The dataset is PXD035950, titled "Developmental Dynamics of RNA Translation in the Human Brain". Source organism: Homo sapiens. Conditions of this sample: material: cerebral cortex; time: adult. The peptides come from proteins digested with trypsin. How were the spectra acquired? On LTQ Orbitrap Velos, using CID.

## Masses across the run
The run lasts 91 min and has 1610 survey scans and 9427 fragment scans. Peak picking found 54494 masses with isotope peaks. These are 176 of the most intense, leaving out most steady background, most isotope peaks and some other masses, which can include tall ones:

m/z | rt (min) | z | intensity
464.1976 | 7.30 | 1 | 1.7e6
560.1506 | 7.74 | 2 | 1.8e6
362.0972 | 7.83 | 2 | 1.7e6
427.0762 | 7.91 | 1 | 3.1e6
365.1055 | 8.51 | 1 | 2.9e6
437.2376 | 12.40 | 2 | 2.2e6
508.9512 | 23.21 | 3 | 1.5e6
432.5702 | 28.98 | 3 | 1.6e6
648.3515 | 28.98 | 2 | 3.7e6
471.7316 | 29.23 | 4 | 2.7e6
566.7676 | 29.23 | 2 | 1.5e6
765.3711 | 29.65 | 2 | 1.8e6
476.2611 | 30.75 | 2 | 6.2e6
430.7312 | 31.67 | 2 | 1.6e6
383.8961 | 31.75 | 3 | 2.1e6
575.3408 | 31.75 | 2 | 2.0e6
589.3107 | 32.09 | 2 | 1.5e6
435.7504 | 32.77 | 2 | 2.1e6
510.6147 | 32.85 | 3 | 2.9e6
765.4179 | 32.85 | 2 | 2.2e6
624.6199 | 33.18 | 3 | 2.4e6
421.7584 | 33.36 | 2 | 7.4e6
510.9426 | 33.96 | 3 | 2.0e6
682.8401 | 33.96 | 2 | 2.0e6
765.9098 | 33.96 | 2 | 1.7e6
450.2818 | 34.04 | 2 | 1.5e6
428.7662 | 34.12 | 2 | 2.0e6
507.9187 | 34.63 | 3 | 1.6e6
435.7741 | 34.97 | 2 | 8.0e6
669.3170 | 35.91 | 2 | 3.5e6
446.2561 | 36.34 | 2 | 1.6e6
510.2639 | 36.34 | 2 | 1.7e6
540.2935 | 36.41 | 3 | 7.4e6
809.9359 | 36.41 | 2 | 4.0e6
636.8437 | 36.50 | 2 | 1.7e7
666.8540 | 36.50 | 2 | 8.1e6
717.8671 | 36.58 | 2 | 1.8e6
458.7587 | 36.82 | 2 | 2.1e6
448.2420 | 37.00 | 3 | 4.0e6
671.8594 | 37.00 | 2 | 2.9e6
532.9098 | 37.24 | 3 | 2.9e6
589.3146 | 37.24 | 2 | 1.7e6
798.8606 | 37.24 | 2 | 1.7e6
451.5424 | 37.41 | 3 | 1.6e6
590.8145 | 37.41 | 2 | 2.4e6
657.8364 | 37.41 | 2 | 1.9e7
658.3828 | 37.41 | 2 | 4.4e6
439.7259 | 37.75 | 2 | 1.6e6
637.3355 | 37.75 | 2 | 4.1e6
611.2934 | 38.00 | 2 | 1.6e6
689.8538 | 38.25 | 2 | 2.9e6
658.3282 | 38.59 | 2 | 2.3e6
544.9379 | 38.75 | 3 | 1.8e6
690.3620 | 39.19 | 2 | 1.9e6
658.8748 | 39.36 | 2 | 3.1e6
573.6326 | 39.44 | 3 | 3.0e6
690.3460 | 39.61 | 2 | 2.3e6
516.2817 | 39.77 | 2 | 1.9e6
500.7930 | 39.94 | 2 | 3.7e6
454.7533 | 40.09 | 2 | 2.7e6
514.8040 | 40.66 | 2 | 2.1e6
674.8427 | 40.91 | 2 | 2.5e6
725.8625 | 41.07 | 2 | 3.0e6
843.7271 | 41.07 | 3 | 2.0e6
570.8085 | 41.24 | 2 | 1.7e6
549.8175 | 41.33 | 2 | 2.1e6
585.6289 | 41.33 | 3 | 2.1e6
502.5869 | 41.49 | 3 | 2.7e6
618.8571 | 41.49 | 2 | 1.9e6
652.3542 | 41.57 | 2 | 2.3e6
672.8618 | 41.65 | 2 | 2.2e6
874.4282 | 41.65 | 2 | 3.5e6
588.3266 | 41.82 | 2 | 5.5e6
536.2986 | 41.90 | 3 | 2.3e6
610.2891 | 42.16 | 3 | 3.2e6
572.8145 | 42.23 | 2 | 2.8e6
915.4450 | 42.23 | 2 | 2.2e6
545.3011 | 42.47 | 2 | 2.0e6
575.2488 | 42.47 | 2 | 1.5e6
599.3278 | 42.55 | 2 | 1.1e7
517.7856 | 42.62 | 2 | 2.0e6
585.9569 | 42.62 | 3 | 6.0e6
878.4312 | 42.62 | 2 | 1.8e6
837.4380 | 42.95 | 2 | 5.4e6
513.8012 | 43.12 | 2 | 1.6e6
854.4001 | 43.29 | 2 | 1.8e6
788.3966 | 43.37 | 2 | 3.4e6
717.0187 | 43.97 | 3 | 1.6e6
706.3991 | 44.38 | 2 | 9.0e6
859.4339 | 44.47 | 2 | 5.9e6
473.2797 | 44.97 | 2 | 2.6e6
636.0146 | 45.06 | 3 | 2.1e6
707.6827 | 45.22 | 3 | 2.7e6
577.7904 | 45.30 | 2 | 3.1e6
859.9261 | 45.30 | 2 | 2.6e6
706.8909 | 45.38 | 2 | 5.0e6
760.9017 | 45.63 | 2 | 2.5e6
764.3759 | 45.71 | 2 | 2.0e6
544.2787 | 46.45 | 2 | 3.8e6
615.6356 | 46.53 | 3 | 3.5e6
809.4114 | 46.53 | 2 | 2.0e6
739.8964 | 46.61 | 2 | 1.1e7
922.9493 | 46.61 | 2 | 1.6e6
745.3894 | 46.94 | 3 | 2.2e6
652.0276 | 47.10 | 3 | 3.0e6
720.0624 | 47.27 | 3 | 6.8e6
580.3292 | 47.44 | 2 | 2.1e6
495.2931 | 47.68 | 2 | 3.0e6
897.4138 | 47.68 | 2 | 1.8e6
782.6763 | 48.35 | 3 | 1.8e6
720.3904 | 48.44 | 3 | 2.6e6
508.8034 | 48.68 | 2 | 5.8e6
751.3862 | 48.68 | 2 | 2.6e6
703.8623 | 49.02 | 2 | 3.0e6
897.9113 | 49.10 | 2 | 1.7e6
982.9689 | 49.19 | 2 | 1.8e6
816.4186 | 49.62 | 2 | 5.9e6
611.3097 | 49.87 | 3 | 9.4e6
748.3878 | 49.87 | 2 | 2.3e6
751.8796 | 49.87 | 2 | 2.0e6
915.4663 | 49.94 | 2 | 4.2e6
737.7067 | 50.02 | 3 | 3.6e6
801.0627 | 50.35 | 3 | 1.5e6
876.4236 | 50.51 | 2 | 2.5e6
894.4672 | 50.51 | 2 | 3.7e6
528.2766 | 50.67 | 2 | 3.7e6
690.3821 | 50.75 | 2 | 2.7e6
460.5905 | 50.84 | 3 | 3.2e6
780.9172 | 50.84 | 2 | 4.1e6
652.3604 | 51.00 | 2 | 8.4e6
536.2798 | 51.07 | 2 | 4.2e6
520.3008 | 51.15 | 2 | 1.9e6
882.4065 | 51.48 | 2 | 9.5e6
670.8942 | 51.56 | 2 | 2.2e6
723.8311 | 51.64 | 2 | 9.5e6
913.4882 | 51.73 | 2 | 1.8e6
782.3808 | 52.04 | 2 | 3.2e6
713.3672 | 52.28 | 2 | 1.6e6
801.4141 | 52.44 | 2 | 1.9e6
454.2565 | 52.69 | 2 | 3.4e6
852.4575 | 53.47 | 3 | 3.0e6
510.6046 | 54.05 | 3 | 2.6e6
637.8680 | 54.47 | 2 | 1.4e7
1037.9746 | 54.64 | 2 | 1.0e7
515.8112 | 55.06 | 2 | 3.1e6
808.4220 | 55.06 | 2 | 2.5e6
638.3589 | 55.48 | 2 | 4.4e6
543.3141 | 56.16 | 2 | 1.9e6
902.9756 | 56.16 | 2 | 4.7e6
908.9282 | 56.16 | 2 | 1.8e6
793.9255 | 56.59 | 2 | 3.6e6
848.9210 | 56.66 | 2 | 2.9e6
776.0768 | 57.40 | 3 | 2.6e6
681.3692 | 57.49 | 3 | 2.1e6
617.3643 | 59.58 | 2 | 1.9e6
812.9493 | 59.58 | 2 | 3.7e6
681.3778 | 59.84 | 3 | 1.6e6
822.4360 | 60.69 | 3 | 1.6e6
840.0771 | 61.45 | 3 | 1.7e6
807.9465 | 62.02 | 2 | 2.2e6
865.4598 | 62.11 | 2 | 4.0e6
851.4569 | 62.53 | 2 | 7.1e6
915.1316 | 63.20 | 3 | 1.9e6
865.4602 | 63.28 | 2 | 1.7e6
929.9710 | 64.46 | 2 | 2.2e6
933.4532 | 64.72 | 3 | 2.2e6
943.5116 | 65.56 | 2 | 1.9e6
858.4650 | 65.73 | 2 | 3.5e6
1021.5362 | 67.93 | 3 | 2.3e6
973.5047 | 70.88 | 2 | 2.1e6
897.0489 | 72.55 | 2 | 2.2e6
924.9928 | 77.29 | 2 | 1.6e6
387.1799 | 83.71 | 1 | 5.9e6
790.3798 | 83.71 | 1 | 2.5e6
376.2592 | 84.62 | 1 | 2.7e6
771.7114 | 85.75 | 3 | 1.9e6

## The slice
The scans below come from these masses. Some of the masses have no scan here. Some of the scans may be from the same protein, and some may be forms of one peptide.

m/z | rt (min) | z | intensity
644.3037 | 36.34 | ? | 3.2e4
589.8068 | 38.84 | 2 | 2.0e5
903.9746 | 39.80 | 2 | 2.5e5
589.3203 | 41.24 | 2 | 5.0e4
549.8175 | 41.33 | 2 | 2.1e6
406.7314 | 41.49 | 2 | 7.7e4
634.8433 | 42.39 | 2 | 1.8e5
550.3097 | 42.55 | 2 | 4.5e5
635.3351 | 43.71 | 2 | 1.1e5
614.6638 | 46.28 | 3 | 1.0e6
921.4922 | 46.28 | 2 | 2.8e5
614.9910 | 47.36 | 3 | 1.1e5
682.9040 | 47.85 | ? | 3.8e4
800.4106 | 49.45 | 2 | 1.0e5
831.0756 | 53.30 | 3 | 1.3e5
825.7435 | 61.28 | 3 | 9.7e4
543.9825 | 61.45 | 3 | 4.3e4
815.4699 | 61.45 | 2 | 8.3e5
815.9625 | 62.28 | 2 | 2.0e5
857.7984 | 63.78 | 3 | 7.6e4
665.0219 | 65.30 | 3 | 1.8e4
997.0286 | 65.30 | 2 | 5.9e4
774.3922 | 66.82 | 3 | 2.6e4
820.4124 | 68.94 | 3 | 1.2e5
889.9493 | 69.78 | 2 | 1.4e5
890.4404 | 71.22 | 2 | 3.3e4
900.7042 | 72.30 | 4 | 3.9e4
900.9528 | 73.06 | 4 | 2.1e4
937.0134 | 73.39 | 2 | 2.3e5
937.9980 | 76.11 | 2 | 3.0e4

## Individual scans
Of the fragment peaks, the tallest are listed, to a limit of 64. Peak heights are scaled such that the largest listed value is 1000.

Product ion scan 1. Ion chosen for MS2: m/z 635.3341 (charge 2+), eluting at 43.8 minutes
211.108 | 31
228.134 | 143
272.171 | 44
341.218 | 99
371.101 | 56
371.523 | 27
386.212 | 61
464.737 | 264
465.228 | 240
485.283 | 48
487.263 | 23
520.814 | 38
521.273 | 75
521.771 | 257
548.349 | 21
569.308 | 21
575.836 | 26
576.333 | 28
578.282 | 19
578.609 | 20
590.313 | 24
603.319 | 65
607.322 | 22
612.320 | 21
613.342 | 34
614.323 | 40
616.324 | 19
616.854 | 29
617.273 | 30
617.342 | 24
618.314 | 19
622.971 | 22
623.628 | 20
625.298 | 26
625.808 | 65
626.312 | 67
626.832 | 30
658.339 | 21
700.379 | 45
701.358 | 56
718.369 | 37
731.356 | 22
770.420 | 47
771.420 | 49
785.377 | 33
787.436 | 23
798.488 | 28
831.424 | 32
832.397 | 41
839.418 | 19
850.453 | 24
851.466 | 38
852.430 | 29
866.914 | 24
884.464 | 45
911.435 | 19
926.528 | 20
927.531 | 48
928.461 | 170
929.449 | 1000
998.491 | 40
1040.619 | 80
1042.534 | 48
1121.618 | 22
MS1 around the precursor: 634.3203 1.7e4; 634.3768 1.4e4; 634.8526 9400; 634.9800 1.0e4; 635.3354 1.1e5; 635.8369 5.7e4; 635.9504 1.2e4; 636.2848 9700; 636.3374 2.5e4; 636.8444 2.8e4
Ion assignments:
b2-NH3 211.108
b2 228.134
y2 272.171
b3 341.218
y3 386.212
y8^2 465.228
y4 485.283
y9^2 521.771
b5 569.308
y5 614.323
y6 701.358
y7 832.397
y8-H2O 911.435
y8 929.449
b9 998.491
y9 1042.534
Best hit: LNIPMSQ(+0.98)VNPR [secure]

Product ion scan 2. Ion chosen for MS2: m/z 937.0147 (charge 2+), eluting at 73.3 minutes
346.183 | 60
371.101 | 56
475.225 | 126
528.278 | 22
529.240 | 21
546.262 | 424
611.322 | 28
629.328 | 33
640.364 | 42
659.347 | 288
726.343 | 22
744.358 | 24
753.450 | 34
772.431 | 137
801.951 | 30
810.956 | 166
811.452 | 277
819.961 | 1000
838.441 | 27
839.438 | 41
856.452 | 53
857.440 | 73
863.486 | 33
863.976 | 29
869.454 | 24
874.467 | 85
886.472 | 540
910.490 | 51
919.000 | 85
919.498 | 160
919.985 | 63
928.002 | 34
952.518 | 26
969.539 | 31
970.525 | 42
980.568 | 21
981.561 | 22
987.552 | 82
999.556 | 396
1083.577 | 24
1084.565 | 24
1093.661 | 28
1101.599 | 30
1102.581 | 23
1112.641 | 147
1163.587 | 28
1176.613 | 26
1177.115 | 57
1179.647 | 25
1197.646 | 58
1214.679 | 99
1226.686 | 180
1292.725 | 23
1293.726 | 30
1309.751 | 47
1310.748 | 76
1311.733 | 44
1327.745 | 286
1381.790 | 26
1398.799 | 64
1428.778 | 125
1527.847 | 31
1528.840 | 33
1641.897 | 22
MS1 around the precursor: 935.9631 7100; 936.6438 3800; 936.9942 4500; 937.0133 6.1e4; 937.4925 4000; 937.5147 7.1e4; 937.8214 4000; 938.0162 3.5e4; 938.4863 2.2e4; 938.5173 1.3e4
Ion assignments:
y3 346.183
y4 475.225
b5-H2O 528.278
y5-NH3 529.240
y5 546.262
b6-H2O 629.328
internal PLTTNL 640.364
y6 659.347
b7-NH3 744.358
y7 772.431
y15-H2O^2 810.956
y15-NH3^2 811.452
y15^2 819.961
b8-H2O 856.452
b8-NH3 857.440
y16^2 863.486
y8-NH3 869.454
b8 874.467
y8 886.472
parent-H2O^2 928.002
b9-H2O 969.539
b9-NH3 970.525
b9 987.552
y9 999.556
b10-H2O 1083.577
b10-NH3 1084.565
b10 1101.599
y10 1112.641
b11-NH3 1197.646
b11 1214.679
y11 1226.686
b12-H2O 1309.751
b13 1398.799
y13 1428.778
b14 1527.847
b14 isotope 1528.840
b15 1641.897
Best hit: FSPLTTNLINLLAENGR [secure]

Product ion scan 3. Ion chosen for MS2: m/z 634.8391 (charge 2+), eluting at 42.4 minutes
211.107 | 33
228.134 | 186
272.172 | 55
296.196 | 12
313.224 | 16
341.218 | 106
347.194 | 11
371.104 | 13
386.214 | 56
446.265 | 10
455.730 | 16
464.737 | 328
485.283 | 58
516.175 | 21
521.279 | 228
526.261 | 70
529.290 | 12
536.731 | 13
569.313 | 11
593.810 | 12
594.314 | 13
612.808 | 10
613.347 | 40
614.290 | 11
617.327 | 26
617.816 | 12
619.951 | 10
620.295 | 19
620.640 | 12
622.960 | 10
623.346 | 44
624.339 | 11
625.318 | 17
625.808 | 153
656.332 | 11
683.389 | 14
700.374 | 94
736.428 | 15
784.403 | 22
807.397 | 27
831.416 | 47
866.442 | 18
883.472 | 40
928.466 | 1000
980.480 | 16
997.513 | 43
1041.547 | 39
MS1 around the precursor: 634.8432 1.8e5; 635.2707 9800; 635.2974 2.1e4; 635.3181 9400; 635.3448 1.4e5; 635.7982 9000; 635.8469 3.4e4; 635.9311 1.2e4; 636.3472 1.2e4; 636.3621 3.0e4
Compared with scan 1, the neutral mass is about 0.99 Da lighter. The peaks in common include scan 1's b2, b3, b5, y2, y3 and y4. Shifted by that mass: scan 1's b9 to 997.513, y5 to 613.347, y6 to 700.374, y7 to 831.416, y8 to 928.466.
Ion assignments:
b2-NH3 211.107
b2 228.134
y2 272.172
a3 313.224
b3 341.218
y3 386.214
y8-H2O^2 455.730
y8^2 464.737
y4 485.283
y9^2 521.279
b5 569.313
y5 613.347
y6 700.374
b7 784.403
y7 831.416
b8-NH3 866.442
b8 883.472
y8 928.466
b9-NH3 980.480
b9 997.513
y9 1041.547
Best hit: LNIPMSQVNPR [probable]

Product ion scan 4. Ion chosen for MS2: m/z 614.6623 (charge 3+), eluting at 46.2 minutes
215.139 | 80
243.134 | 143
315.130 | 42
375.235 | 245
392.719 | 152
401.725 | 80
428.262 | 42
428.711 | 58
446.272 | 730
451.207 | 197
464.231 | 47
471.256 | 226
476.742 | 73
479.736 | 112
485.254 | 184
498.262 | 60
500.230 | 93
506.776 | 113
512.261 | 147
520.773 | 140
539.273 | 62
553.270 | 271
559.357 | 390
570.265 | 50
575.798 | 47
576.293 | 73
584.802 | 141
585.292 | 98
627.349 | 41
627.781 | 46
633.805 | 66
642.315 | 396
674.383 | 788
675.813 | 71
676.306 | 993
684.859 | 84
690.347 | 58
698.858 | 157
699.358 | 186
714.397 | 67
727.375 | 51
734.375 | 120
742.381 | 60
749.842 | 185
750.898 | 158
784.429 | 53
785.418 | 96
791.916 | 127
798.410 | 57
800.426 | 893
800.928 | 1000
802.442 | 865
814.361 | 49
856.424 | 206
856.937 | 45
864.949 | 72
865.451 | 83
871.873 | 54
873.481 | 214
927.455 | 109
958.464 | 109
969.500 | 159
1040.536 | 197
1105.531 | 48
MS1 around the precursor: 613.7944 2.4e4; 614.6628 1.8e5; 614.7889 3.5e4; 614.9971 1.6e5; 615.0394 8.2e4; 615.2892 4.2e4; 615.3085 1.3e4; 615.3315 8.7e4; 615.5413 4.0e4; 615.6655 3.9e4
Ion assignments:
a2 215.139
b2 243.134
internal AQD 315.130
y3 375.235
y7-H2O^2 392.719
y7^2 401.725
y4-H2O 428.262
b7^2 428.711
y4 446.272
b8-NH3^2 476.742
b8^2 485.254
b9-NH3^2 512.261
b9^2 520.773
y5 559.357
b10-H2O^2 575.798
b10-NH3^2 576.293
b10^2 584.802
b5 627.349
b11-NH3^2 633.805
b11^2 642.315
y6 674.383
b12-NH3^2 690.347
b12^2 698.858
b12^2 isotope 699.358
b13^2 734.375
y13^2 750.898
y7-H2O 784.429
y7-NH3 785.418
y14-NH3^2 791.916
y14^2 800.426
y14^2 isotope 800.928
y7 802.442
b7 856.424
y15^2 864.949
y15^2 isotope 865.451
y8 873.481
b8 969.500
b9 1040.536
Best hit: LEVERDNLAQDLATVR [secure]

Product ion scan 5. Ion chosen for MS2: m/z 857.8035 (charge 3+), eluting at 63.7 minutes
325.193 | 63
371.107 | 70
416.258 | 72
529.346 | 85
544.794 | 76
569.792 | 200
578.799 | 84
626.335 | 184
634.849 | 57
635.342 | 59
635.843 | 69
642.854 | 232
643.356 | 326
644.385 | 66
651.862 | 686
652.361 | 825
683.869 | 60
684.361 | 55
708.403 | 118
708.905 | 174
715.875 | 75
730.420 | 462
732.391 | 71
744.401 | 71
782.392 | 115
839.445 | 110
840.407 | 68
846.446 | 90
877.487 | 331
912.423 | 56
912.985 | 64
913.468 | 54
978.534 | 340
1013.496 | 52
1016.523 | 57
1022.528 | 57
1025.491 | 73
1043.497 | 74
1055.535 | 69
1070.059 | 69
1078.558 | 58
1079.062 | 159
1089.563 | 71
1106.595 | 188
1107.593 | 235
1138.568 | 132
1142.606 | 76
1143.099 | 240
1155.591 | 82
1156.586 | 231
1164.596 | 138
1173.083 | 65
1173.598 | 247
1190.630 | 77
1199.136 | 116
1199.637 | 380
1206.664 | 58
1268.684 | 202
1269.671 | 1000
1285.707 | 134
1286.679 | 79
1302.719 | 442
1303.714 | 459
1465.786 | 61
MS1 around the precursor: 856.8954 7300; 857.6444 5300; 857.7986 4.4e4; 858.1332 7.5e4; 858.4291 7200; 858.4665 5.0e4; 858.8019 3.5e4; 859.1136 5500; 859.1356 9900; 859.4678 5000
Ion assignments:
y3 416.258
y4 529.346
y9-H2O^2 544.794
b10-H2O^2 569.792
b10^2 578.799
b11-H2O^2 626.335
b11^2 635.342
b11^2 isotope 635.843
y11-H2O^2 642.854
y11-NH3^2 643.356
y11^2 651.862
y11^2 isotope 652.361
b12^2 683.869
y12^2 708.403
y12^2 isotope 708.905
y6 730.420
b15-NH3^2 839.445
y7 877.487
b16-NH3^2 912.985
y8 978.534
b18-NH3^2 1013.496
b9 1055.535
b19-NH3^2 1070.059
b19^2 1078.558
y9-NH3 1089.563
y9 1106.595
y9 isotope 1107.593
b10-H2O 1138.568
b20^2 1142.606
b10 1156.586
y20-NH3^2 1164.596
b21-NH3^2 1190.630
b21^2 1199.136
b11 1269.671
y11-NH3 1285.707
y11 1302.719
y11 isotope 1303.714
b13 1465.786
Best hit: LLEGEEN(+0.98)RITIPVQTFSNLQIR [probable]

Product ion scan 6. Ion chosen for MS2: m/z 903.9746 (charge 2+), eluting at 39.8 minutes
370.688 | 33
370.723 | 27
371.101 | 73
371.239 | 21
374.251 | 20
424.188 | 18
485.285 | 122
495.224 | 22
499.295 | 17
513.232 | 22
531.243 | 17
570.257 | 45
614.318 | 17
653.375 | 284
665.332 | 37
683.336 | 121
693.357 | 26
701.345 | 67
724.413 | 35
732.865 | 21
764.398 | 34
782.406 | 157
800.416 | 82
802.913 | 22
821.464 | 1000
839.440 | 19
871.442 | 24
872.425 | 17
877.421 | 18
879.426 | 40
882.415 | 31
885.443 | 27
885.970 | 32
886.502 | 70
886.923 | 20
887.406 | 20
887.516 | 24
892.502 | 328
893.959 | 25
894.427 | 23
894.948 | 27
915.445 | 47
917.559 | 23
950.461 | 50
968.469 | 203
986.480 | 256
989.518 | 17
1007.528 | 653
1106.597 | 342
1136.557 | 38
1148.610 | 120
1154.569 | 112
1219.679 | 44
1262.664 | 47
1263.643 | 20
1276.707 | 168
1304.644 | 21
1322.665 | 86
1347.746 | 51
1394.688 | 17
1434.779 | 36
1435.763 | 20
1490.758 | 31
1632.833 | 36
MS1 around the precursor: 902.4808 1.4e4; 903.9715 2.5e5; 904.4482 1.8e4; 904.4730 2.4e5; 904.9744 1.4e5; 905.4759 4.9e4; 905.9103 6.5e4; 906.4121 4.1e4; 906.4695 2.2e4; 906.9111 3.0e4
Ion assignments:
y5 485.285
b6-H2O 513.232
b6 531.243
b7-H2O 570.257
y7 653.375
b8-H2O 683.336
b8 701.345
y8 724.413
b9-H2O 782.406
b9 800.416
y9 821.464
y10 892.502
b10 915.445
b11-H2O 968.469
b11 986.480
y11-H2O 989.518
y11 1007.528
y12 1106.597
b13-H2O 1136.557
b13 1154.569
y13 1219.679
y14 1276.707
b15-H2O 1304.644
b15 1322.665
y15 1347.746
y16 1434.779
b17 1490.758
b19 1632.833
Best hit: Q(+0.98)TAASAGLVDAPAPAPAAAR [secure]

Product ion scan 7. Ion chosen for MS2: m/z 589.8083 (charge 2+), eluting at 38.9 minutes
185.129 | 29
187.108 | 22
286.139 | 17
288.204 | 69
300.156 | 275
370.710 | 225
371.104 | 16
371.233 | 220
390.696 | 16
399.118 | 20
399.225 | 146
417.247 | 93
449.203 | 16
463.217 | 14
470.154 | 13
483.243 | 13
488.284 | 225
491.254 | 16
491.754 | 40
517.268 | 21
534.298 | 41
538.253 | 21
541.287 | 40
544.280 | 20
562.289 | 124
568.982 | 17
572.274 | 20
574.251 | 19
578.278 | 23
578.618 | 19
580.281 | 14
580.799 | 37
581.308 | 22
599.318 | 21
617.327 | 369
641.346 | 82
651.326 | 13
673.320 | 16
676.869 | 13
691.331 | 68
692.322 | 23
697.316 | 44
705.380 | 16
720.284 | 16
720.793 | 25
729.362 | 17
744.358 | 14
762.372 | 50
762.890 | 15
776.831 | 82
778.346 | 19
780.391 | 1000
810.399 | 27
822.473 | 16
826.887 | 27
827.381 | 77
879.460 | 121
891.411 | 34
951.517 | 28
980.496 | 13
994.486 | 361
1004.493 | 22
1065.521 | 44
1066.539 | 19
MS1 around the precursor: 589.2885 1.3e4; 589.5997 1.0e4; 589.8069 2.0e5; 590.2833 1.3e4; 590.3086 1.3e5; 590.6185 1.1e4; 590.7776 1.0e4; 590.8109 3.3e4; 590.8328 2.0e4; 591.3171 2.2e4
Ion assignments:
b2 185.129
internal ADV 286.139
y2 288.204
b3 300.156
y6^2 390.696
b4 399.225
y3 417.247
internal ADVY 449.203
internal VYQ(+0.98)A 463.217
y4 488.284
b5-H2O 544.280
b5 562.289
parent-H2O^2 580.799
y5-H2O 599.318
y5 617.327
b6-H2O 673.320
b6 691.331
b7-H2O 744.358
b7 762.372
y6 780.391
y7 879.460
b8 891.411
y8 994.486
b9 1004.493
y9 1065.521
Best hit: LADVYQ(+0.98)AELR [secure]

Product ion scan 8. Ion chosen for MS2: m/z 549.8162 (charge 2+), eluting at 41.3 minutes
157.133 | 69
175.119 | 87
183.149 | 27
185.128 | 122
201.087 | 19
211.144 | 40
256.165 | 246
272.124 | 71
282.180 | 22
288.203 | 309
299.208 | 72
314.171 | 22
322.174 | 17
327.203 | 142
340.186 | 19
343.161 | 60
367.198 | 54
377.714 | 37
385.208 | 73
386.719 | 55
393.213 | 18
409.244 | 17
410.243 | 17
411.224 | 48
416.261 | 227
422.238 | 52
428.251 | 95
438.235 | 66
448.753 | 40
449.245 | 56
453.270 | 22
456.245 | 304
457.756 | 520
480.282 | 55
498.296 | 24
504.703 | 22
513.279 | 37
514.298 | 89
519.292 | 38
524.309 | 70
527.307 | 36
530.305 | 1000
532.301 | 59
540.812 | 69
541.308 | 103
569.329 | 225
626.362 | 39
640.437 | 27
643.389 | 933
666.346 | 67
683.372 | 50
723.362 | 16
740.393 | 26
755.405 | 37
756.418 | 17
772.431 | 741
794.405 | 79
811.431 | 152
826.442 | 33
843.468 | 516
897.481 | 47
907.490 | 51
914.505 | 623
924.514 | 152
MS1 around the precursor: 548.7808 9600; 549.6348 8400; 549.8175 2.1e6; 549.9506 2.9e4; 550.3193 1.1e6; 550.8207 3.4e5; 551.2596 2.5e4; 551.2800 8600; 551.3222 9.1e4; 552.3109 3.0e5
Ion assignments:
a2 157.133
y1 175.119
b2 185.128
internal AE 201.087
b3 256.165
internal AAE 272.124
y2 288.203
a4 299.208
internal AEL 314.171
b4 327.203
y6-H2O^2 377.714
internal LAAE 385.208
y6^2 386.719
y3 416.261
y7^2 422.238
a5 428.251
b5-H2O 438.235
y8-H2O^2 448.753
y8-NH3^2 449.245
b5 456.245
y8^2 457.756
y4-NH3 513.279
y9^2 514.298
y4 530.305
parent-H2O^2 540.812
parent-NH3^2 541.308
b6 569.329
y5-NH3 626.362
y5 643.389
b7-NH3 666.346
b7 683.372
y6-NH3 755.405
y6 772.431
b8-NH3 794.405
b8 811.431
y7-NH3 826.442
y7 843.468
y8-NH3 897.481
b9-NH3 907.490
y8 914.505
b9 924.514
Best hit: ALAAELNQLR [secure]

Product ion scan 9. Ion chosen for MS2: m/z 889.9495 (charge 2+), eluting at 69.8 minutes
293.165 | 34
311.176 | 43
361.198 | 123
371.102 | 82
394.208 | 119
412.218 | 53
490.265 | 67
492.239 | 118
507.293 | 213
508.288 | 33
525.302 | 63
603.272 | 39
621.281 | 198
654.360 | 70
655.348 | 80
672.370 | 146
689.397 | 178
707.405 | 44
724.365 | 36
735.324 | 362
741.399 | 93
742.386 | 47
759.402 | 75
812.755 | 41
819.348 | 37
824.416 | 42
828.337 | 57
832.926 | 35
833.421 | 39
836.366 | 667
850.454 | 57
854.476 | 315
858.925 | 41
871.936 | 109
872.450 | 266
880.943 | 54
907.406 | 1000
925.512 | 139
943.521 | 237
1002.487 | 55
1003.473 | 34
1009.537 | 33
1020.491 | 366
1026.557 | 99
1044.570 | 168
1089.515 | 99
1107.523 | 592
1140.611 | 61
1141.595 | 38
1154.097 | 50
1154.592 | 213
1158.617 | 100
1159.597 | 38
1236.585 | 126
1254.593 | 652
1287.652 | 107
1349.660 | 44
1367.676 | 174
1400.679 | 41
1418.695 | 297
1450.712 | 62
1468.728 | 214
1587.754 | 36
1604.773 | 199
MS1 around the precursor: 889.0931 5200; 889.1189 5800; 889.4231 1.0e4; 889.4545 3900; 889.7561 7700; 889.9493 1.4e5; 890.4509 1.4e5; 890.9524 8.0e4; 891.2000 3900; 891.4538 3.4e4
Ion assignments:
y2 361.198
b4-H2O 394.208
b4 412.218
y3 492.239
b5-H2O 507.293
b5 525.302
y4-H2O 603.272
y4 621.281
b6-H2O 654.360
b6-NH3 655.348
b6 672.370
y5 735.324
b7-H2O 741.399
b7 759.402
y6-NH3 819.348
y14-NH3^2 824.416
y14^2 832.926
y14^2 isotope 833.421
y6 836.366
b8-H2O 854.476
parent-H2O^2 880.943
y7 907.406
b9-H2O 925.512
b9 943.521
y8-H2O 1002.487
y8-NH3 1003.473
y8 1020.491
b10-H2O 1026.557
b10 1044.570
y9-H2O 1089.515
y9 1107.523
b11-H2O 1140.611
b11-NH3 1141.595
b11 1158.617
y10-H2O 1236.585
y10 1254.593
b12 1287.652
y11-H2O 1349.660
y11 1367.676
b13-H2O 1400.679
b13 1418.695
y12-H2O 1450.712
y12 1468.728
b14-NH3 1587.754
b14 1604.773
Best hit: NPVTIFSLATNEMWR [secure]

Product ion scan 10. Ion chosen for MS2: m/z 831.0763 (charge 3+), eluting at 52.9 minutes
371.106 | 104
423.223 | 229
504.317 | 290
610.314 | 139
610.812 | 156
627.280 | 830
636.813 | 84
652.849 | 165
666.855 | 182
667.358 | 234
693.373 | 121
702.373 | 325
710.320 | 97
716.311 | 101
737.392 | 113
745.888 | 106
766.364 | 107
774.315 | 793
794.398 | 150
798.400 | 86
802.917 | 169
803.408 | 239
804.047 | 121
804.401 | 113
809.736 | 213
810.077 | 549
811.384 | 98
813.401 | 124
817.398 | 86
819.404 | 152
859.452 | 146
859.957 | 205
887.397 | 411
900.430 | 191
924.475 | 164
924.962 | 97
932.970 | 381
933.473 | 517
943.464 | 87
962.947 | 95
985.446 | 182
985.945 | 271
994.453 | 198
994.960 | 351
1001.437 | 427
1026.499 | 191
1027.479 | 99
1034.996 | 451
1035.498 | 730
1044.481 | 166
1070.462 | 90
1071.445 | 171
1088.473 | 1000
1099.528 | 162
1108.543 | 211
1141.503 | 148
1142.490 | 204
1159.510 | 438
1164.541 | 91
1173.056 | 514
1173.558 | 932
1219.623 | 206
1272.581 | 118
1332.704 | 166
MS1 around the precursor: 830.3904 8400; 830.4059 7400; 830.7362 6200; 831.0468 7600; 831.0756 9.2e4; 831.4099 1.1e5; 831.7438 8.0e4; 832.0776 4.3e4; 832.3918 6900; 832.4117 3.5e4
Ion assignments:
y3 423.223
b4 504.317
b11^2 610.314
b11^2 isotope 610.812
y5 627.280
b12^2 666.855
b12^2 isotope 667.358
b13-H2O^2 693.373
b13^2 702.373
y6-CH4SO 710.320
b14^2 745.888
y6 774.315
b15-NH3^2 794.398
b15^2 802.917
parent-CH4SO^3 809.736
parent-CH4SO^3 isotope 810.077
b16^2 859.452
b16^2 isotope 859.957
y7 887.397
b17^2 932.970
b17^2 isotope 933.473
y18-H2O^2 985.446
y18-NH3^2 985.945
y18^2 994.453
y18^2 isotope 994.960
y8 1001.437
b19^2 1034.996
b19^2 isotope 1035.498
y9-H2O 1070.462
y9-NH3 1071.445
y9 1088.473
b20-H2O^2 1099.528
y10-H2O 1141.503
y10-NH3 1142.490
y10 1159.510
b21-NH3^2 1164.541
b21^2 1173.056
b21^2 isotope 1173.558
b11 1219.623
b12 1332.704
Best hit: IYKVPSTETEALASNLM(+15.99)GM(+15.99)FEK [secure]

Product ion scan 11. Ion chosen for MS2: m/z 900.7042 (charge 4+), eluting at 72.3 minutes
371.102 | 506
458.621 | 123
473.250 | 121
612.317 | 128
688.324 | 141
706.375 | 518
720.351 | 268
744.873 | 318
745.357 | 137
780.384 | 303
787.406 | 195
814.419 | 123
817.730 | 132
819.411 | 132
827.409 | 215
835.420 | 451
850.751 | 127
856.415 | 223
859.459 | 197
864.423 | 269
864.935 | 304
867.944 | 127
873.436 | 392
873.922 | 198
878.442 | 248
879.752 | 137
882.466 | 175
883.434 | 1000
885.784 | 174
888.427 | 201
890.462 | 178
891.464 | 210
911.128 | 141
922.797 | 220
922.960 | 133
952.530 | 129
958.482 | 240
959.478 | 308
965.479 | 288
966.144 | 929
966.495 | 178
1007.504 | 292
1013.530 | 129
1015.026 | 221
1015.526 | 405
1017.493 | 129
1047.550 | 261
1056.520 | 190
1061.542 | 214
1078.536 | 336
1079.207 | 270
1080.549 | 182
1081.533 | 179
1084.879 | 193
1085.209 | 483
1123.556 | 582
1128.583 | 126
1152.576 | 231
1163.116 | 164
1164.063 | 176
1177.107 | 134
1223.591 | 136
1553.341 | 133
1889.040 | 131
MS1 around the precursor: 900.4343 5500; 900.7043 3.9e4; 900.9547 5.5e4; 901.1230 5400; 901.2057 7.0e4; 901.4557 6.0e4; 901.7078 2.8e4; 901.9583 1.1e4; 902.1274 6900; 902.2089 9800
Ion assignments:
b11^2 688.324
y6 706.375
b12^2 744.873
b13^2 780.384
y7 835.420
b15-H2O^2 864.423
b15^2 873.436
y16^2 878.442
b16^2 922.960
b17^2 958.482
b26^3 965.479
y9 1007.504
b18^2 1015.026
b18^2 isotope 1015.526
y20-H2O^2 1047.550
y10 1078.536
y11-H2O 1223.591
Best hit: VKVENHYDFQDIASVVALTQTYATAEPFIDSK [probable]

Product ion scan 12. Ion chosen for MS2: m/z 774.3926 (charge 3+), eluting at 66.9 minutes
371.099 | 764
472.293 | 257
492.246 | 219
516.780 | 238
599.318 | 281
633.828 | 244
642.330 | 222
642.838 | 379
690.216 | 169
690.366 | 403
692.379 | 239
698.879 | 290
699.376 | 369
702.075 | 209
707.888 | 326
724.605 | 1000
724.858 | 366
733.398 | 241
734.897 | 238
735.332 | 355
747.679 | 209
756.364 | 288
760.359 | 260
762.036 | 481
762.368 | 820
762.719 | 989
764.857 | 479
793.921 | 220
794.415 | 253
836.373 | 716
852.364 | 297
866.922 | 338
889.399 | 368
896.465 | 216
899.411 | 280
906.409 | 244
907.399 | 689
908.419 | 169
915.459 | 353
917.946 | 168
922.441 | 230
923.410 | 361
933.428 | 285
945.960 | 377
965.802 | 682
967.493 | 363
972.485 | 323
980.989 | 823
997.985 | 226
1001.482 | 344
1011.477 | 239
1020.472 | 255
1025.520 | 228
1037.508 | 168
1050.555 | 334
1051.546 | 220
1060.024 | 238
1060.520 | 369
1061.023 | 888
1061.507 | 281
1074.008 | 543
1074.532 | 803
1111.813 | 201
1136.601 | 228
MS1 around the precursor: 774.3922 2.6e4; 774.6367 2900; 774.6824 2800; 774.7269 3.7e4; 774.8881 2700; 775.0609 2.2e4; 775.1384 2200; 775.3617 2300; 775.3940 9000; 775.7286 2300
Ion assignments: none made
Best hit: no reliable match

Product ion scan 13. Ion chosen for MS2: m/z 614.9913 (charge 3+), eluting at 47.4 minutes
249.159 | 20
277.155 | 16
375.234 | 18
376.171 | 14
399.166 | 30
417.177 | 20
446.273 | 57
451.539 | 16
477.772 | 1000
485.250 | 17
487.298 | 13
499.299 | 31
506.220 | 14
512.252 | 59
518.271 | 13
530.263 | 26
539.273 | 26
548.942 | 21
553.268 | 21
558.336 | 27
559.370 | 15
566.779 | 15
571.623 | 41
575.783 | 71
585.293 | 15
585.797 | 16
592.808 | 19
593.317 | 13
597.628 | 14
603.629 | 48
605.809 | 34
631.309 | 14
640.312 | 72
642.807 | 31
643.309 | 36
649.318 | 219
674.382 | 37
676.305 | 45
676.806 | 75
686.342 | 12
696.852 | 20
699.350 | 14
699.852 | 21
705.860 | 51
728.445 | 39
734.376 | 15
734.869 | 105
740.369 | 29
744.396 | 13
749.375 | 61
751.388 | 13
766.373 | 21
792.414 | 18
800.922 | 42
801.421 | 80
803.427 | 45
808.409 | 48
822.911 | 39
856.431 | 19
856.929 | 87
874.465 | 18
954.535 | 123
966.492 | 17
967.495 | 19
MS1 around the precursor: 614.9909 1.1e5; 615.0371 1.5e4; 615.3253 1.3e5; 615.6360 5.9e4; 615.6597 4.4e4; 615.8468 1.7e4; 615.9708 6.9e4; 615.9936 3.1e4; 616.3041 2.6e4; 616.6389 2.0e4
Relative to scan 4, the neutral mass is about 0.99 Da heavier. Shared peaks include scan 4's b8^2, y3, y4 and y6. Shifted by that mass, divided by the ion's charge: scan 4's b10^2 to 585.293, b11^2 to 642.807, b12^2 to 699.350, b13^2 to 734.869, y7 to 803.427.
Ion assignments:
y3 375.234
y4 446.273
b8^2 485.250
b10^2 585.293
b10^2 isotope 585.797
b11^2 642.807
b11^2 isotope 643.309
y6 674.382
b12^2 699.350
b12^2 isotope 699.852
b13^2 734.869
y13^2 751.388
y14-NH3^2 792.414
y14^2 800.922
y14^2 isotope 801.421
y7 803.427
y15-NH3^2 856.929
y8 874.465
Best hit: LEVERDNLAQ(+0.98)DLATVR [secure]

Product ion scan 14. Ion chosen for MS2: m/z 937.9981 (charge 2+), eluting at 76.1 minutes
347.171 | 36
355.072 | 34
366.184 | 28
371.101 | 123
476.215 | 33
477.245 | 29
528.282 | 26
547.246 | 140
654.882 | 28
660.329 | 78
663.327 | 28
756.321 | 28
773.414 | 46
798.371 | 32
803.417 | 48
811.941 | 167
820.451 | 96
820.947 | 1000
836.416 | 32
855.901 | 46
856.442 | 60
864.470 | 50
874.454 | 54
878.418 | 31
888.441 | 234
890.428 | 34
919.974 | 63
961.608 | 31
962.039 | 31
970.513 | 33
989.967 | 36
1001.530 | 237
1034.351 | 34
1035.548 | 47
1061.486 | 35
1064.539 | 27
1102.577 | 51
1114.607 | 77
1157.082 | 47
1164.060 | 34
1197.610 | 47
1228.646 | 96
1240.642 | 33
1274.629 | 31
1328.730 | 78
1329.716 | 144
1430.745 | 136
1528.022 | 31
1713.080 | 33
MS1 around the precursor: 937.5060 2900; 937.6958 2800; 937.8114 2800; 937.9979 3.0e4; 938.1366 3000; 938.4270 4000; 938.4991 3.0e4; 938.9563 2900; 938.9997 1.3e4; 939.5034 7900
Compared with scan 2, this peptide measures about 1.97 Da heavier. Shared peaks include that scan's b8. Moved by the same mass: scan 2's y8 to 888.441, y9 to 1001.530, y10 to 1114.607, y11 to 1228.646, y13 to 1430.745.
Ion assignments:
y3 347.171
y4 476.215
b5-H2O 528.282
y5 547.246
y6 660.329
y7 773.414
y15-H2O^2 811.941
y15^2 820.947
b8-H2O 856.442
y16^2 864.470
b8 874.454
y8 888.441
b9-NH3 970.513
y9 1001.530
b10 1102.577
y10 1114.607
y11 1228.646
b12 1328.730
y12 1329.716
y13 1430.745
Best hit: FSPLTTNLIN(+0.98)LLAEN(+0.98)GR [secure]

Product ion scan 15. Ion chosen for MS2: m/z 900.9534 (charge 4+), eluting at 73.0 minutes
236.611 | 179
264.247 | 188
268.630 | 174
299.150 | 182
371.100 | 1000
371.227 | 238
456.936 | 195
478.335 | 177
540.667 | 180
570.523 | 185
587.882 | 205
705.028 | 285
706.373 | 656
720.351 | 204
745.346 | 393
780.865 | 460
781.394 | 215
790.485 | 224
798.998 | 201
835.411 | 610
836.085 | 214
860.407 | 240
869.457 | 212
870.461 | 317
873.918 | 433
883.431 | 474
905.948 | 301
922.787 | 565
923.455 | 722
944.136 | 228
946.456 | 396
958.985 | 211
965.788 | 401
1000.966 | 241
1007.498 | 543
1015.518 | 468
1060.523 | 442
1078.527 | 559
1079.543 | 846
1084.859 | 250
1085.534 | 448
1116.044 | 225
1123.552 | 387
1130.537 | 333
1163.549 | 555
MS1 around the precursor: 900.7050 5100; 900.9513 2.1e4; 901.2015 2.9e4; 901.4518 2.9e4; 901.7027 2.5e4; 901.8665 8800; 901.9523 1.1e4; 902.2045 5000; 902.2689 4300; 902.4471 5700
Ion assignments:
internal IASV 371.227
y6 706.373
b12^2 745.346
b13^2 780.865
y7 835.411
b15^2 873.918
b25^3 922.787
b16^2 923.455
b17^2 958.985
b26^3 965.788
y9 1007.498
b18^2 1015.518
y10-H2O 1060.523
y10 1078.527
b29^3 1084.859
Best hit: VKVEN(+0.98)HYDFQDIASVVALTQTYATAEPFIDSK [uncertain]; alternatively VKVENHYDFQ(+0.98)DIASVVALTQTYATAEPFIDSK [uncertain]
The fragments leave the site open.

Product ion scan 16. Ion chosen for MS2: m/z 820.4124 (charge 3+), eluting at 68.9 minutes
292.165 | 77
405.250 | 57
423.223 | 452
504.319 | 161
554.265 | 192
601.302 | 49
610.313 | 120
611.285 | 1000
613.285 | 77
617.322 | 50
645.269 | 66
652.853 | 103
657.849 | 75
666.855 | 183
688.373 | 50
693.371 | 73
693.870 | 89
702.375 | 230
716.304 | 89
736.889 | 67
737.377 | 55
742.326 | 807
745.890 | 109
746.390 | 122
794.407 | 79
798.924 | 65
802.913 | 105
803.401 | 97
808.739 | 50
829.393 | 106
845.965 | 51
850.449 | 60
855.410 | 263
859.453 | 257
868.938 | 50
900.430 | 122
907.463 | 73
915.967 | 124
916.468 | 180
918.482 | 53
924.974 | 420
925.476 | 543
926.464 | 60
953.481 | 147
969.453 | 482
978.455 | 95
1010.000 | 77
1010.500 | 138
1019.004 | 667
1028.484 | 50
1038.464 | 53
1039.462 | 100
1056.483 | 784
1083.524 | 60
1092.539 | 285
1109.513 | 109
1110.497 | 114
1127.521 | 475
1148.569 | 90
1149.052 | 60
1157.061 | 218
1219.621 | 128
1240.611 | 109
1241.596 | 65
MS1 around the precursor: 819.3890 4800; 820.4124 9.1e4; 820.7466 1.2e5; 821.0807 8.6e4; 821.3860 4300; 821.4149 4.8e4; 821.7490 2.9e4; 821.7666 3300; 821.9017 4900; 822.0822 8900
Compared with scan 10, the neutral mass is about 31.99 Da lighter. The peaks in common include scan 10's b11, b11^2, b12^2, b13^2, b14^2, b15^2, b16^2 and y3. Shifted by that mass, divided by the ion's charge: scan 10's b19^2 to 1019.004, b21^2 to 1157.061, y6 to 742.326, y7 to 855.410, y8 to 969.453.
Ion assignments:
internal YK 292.165
b3 405.250
y3 423.223
b4 504.319
y4 554.265
b11^2 610.313
y5 611.285
internal PSTETE 645.269
b12-H2O^2 657.849
b12^2 666.855
b13-H2O^2 693.371
b13-H2O^2 isotope 693.870
b13^2 702.375
b14-H2O^2 736.889
b14-NH3^2 737.377
y6 742.326
b14^2 745.890
b14^2 isotope 746.390
b15^2 802.913
b16-H2O^2 850.449
y7 855.410
b16^2 859.453
b17-H2O^2 915.967
b17-NH3^2 916.468
b17^2 924.974
b17^2 isotope 925.476
b18^2 953.481
y8 969.453
y18^2 978.455
b19-H2O^2 1010.000
b19-NH3^2 1010.500
b19^2 1019.004
y9-H2O 1038.464
y9-NH3 1039.462
y9 1056.483
b20-H2O^2 1083.524
b20^2 1092.539
y10-H2O 1109.513
y10-NH3 1110.497
y10 1127.521
b21^2 1157.061
b11 1219.621
y11 1240.611
Best hit: IYKVPSTETEALASNLMGMFEK [secure]

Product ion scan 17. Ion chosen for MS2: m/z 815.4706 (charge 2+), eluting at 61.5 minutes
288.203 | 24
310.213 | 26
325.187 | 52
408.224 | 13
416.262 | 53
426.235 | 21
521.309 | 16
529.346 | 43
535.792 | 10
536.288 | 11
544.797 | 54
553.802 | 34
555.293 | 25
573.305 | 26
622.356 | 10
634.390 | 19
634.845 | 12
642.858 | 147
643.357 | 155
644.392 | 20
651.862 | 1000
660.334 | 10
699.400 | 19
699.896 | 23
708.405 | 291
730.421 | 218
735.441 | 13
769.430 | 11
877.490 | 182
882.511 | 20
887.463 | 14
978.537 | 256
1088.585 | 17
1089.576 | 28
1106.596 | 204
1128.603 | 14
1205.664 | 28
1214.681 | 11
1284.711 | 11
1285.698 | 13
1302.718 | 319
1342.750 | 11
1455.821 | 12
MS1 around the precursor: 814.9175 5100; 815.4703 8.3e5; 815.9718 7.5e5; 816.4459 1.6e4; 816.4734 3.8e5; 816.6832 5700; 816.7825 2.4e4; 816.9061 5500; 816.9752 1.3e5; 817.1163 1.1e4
Against scan 5, this peptide measures about 941.46 Da lighter. Recurring here: that scan's y4, y6, y7, y8, y9, y11, y11^2 and y12^2.
Ion assignments:
y2 288.203
b3-H2O 310.213
internal PVQ 325.187
y3 416.262
internal PVQT 426.235
y4 529.346
y9-H2O^2 544.797
y9^2 553.802
internal PVQTF 573.305
b6-H2O 634.390
y11-H2O^2 642.858
y11-H2O^2 isotope 643.357
y11^2 651.862
internal PVQTFS 660.334
y12-H2O^2 699.400
y12-NH3^2 699.896
y12^2 708.405
y6 730.421
b7-H2O 735.441
y7 877.490
b8-H2O 882.511
y8 978.537
y9-H2O 1088.585
y9-NH3 1089.576
y9 1106.596
y10 1205.664
b11 1214.681
y11-H2O 1284.711
y11-NH3 1285.698
y11 1302.718
b13 1455.821
Best hit: ITIPVQTFSNLQIR [secure]

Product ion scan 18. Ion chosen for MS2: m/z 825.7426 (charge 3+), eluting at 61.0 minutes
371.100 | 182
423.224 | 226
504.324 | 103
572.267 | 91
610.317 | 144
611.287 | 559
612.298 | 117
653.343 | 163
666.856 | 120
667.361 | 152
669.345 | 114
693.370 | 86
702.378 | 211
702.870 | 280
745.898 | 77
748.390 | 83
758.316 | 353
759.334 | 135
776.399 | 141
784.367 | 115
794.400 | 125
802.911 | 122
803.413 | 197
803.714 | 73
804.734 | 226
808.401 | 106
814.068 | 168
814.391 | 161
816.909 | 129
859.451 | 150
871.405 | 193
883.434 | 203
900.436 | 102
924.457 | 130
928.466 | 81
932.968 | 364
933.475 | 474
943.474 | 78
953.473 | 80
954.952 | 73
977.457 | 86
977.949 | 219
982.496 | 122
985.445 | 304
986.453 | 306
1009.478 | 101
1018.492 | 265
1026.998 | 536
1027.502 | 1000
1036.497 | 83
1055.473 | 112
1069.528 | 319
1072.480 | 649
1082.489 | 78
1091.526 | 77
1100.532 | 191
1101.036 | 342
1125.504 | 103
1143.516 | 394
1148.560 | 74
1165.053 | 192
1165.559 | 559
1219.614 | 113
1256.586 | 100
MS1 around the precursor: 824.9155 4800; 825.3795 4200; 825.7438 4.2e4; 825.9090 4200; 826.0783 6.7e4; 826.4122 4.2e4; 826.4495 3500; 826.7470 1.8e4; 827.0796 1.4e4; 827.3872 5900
Compared with scan 10, this peptide measures about 16.00 Da lighter. The peaks in common include scan 10's b11^2, b12^2, b13^2, b14^2, b15^2, b16^2, b17^2 and y3. Shifted by that mass, divided by the ion's charge: scan 10's b19^2 to 1026.998, b21^2 to 1165.053, y5 to 611.287, y6 to 758.316, y7 to 871.405.
Ion assignments:
y3 423.224
b4 504.324
y10^2 572.267
b11^2 610.317
y5 611.287
b12^2 666.856
b12^2 isotope 667.361
b13-H2O^2 693.370
b13^2 702.378
b14^2 745.898
y6 758.316
b15-NH3^2 794.400
b15^2 802.911
b15^2 isotope 803.413
b16^2 859.451
y7 871.405
b17-NH3^2 924.457
b17^2 932.968
b17^2 isotope 933.475
y18-H2O^2 977.457
y18-NH3^2 977.949
y8 985.445
y18^2 986.453
b19-NH3^2 1018.492
b19^2 1026.998
b19^2 isotope 1027.502
y9-NH3 1055.473
y9 1072.480
b20-H2O^2 1091.526
b20^2 1100.532
b20^2 isotope 1101.036
y10-H2O 1125.504
y10 1143.516
b21^2 1165.053
b11 1219.614
y11 1256.586
Best hit: IYKVPSTETEALASNLM(+15.99)GMFEK [secure]

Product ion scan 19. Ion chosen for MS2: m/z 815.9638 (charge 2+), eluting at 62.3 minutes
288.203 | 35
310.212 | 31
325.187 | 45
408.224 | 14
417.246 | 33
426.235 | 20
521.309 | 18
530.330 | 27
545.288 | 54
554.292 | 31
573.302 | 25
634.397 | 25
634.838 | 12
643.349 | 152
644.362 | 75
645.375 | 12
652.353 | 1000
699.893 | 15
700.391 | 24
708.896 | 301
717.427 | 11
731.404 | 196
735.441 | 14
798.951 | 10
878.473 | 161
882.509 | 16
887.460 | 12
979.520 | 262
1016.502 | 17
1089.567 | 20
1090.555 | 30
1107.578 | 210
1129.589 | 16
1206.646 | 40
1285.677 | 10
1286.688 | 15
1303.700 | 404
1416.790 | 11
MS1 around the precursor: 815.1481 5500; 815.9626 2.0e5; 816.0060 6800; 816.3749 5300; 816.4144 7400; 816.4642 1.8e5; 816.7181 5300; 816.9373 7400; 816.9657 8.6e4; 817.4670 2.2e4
Against scan 17, this peptide measures about 0.99 Da heavier. Recurring here: scan 17's y2. Moved by the same mass: scan 17's y3 to 417.246, y4 to 530.330, y6 to 731.404, y7 to 878.473, y8 to 979.520.
Ion assignments:
y2 288.203
b3-H2O 310.212
internal PVQ 325.187
y3 417.246
internal PVQT 426.235
y4 530.330
y9-H2O^2 545.288
y9^2 554.292
internal PVQTF 573.302
b6-H2O 634.397
y11-H2O^2 643.349
y11^2 652.353
y12-H2O^2 699.893
y12-H2O^2 isotope 700.391
y12^2 708.896
y6 731.404
b7-H2O 735.441
y7 878.473
b8-H2O 882.509
y8 979.520
y9-H2O 1089.567
y9-NH3 1090.555
y9 1107.578
y10 1206.646
y11 1303.700
y12 1416.790
Best hit: ITIPVQTFSNLQ(+0.98)IR [secure]

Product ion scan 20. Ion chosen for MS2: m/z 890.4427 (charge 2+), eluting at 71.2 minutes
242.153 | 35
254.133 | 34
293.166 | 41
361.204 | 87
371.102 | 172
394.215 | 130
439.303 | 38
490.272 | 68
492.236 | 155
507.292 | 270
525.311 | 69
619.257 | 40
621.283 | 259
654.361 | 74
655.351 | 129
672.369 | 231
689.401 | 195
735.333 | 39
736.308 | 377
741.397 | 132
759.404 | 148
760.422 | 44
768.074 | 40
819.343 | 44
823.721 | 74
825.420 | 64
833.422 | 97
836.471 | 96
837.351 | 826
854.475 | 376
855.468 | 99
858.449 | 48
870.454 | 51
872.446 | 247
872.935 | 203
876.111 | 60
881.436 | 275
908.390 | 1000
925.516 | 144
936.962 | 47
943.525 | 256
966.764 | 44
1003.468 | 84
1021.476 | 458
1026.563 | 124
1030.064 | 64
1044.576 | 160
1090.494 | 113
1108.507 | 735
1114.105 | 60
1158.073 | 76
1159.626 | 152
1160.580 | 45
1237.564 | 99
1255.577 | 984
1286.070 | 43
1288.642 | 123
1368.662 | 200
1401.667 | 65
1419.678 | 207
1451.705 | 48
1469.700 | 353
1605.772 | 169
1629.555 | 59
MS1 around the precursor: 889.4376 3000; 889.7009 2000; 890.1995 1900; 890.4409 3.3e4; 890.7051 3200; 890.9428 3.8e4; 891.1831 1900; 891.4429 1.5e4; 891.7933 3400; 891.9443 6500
Against scan 9, this peptide measures about 0.99 Da heavier. Recurring here: scan 9's b5, b6, b7, b9, b10, y2, y3 and y4. Moved by the same mass: scan 9's b12 to 1288.642, b13 to 1419.678, b14 to 1605.772, y5 to 736.308, y6 to 837.351.
Ion assignments:
b3-H2O 293.166
y2 361.204
b4-H2O 394.215
y3 492.236
b5-H2O 507.292
b5 525.311
y4 621.283
b6-H2O 654.361
b6-NH3 655.351
b6 672.369
y5 736.308
b7-H2O 741.397
b7 759.404
y6-H2O 819.343
y14^2 833.422
y6 837.351
b8-H2O 854.475
b8-NH3 855.468
parent-H2O^2 881.436
y7 908.390
b9-H2O 925.516
b9 943.525
y8-H2O 1003.468
y8 1021.476
b10-H2O 1026.563
b10 1044.576
y9-H2O 1090.494
y9 1108.507
y10-H2O 1237.564
y10 1255.577
b12 1288.642
y11 1368.662
b13-H2O 1401.667
b13 1419.678
y12-H2O 1451.705
y12 1469.700
b14 1605.772
Best hit: NPVTIFSLATN(+0.98)EMWR [secure]

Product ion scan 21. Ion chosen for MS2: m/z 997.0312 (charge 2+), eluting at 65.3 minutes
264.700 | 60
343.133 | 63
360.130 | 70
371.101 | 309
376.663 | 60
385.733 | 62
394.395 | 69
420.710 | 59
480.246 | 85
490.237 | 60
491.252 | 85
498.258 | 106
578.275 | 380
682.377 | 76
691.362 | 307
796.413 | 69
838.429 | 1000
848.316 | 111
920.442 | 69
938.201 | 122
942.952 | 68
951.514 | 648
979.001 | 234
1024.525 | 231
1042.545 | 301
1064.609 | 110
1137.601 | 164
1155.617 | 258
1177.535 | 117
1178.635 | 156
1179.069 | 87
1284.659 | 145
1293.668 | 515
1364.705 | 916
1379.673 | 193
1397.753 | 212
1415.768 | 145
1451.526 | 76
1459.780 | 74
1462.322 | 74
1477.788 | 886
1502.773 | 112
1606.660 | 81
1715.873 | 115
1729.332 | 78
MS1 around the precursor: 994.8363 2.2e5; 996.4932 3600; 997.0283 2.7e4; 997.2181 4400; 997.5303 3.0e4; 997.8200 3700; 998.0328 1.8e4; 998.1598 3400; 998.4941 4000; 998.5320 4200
Ion assignments:
y4 491.252
b5-H2O 498.258
y5 578.275
b7-H2O 682.377
y6 691.362
y7 838.429
y8 951.514
b10-H2O 1024.525
b10 1042.545
y9 1064.609
b11-H2O 1137.601
b11 1155.617
y10 1178.635
b12-H2O 1284.659
y11 1293.668
y12 1364.705
b13-H2O 1397.753
b13 1415.768
y13-H2O 1459.780
y13 1477.788
Best hit: Q(+0.98)ATTIIADNIIFLSDQTK [secure]

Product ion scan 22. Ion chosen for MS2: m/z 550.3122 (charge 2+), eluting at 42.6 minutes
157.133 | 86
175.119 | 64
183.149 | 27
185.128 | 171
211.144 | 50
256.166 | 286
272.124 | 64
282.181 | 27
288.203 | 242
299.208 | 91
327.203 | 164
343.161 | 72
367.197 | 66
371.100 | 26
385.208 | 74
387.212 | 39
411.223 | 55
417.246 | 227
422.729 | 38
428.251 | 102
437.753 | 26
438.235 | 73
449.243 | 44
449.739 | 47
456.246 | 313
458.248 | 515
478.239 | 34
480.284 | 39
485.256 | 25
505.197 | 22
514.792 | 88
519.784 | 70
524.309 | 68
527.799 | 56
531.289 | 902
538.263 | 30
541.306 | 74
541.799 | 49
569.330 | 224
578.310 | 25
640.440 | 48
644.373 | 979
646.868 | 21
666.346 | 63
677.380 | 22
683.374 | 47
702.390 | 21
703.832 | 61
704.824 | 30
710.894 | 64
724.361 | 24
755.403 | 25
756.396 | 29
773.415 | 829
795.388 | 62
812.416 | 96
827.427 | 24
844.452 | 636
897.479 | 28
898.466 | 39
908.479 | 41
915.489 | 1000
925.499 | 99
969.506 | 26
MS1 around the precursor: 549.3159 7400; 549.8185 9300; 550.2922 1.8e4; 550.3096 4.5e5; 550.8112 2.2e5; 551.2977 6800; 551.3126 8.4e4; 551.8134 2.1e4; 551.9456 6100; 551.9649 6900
Against scan 8, the neutral mass is about 0.99 Da heavier. The peaks in common include that scan's b2, b3, b4, b5, b6, b7, y1 and y2. Shifted by that mass: that scan's b8 to 812.416, b9 to 925.499, y3 to 417.246, y4 to 531.289, y5 to 644.373.
Ion assignments:
a2 157.133
y1 175.119
b2 185.128
b3 256.166
internal AAE 272.124
y2 288.203
a4 299.208
b4 327.203
internal LAAE 385.208
y6^2 387.212
y3 417.246
y7^2 422.729
a5 428.251
b5-H2O 438.235
y8-H2O^2 449.243
y8-NH3^2 449.739
b5 456.246
y8^2 458.248
y9^2 514.792
y4 531.289
parent-H2O^2 541.306
parent-NH3^2 541.799
b6 569.330
y5 644.373
b7-NH3 666.346
b7 683.374
y6-H2O 755.403
y6-NH3 756.396
y6 773.415
b8-NH3 795.388
b8 812.416
y7-NH3 827.427
y7 844.452
y8-H2O 897.479
y8-NH3 898.466
b9-NH3 908.479
y8 915.489
b9 925.499
Best hit: ALAAELNQ(+0.98)LR [secure]

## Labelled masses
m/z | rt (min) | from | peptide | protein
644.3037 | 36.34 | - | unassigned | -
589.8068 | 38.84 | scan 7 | LADVYQ(+0.98)AELR | GFAP
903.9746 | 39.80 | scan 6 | Q(+0.98)TAASAGLVDAPAPAPAAAR | SYN2
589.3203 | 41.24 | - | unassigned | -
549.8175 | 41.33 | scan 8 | ALAAELNQLR | GFAP
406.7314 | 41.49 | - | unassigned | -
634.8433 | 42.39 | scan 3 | LNIPMSQVNPR | ATP1A2
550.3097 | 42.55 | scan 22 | ALAAELNQ(+0.98)LR | GFAP
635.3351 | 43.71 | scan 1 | LNIPMSQ(+0.98)VNPR | ATP1A2
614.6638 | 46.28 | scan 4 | LEVERDNLAQDLATVR | GFAP
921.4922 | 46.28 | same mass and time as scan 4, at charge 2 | LEVERDNLAQDLATVR | GFAP
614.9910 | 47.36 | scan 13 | LEVERDNLAQ(+0.98)DLATVR | GFAP
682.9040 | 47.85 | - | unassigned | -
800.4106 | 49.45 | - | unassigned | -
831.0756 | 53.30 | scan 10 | IYKVPSTETEALASNLM(+15.99)GM(+15.99)FEK | GDI1
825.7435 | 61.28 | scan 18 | IYKVPSTETEALASNLM(+15.99)GMFEK | GDI1
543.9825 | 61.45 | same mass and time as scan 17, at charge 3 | ITIPVQTFSNLQIR | GFAP
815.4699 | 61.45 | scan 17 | ITIPVQTFSNLQIR | GFAP
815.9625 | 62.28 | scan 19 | ITIPVQTFSNLQ(+0.98)IR | GFAP
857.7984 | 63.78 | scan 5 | LLEGEEN(+0.98)RITIPVQTFSNLQIR | GFAP
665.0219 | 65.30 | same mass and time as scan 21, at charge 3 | Q(+0.98)ATTIIADNIIFLSDQTK | SSBP1
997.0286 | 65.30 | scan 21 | Q(+0.98)ATTIIADNIIFLSDQTK | SSBP1
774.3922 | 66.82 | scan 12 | unassigned | -
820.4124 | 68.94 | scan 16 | IYKVPSTETEALASNLMGMFEK | GDI1
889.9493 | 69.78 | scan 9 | NPVTIFSLATNEMWR | SSBP1
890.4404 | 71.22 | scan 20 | NPVTIFSLATN(+0.98)EMWR | SSBP1
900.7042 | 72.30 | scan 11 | VKVENHYDFQDIASVVALTQTYATAEPFIDSK | SYN2
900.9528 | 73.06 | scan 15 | VKVEN(+0.98)HYDFQDIASVVALTQTYATAEPFIDSK (site uncertain) | SYN2
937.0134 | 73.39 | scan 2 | FSPLTTNLINLLAENGR | ATP5PO
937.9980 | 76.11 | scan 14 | FSPLTTNLIN(+0.98)LLAEN(+0.98)GR | ATP5PO

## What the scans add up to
- Scans 4, 5, 7, 8, 13, 17, 19 and 22: 5 peptides of Glial fibrillary acidic protein (GFAP, P14136). These scans cover residues 96-105, 112-121, 137-152 and 369-390 of its 432 residues.
- Scans 6, 11 and 15: 2 peptides of Synapsin-2 (SYN2, Q92777). These scans cover residues 92-111 and 280-311 of its 582 residues.
- Scans 9, 20 and 21: 2 peptides of Single-stranded DNA-binding protein, mitochondrial (SSBP1, Q04837). These scans cover residues 52-66 and 128-145 of its 148 residues.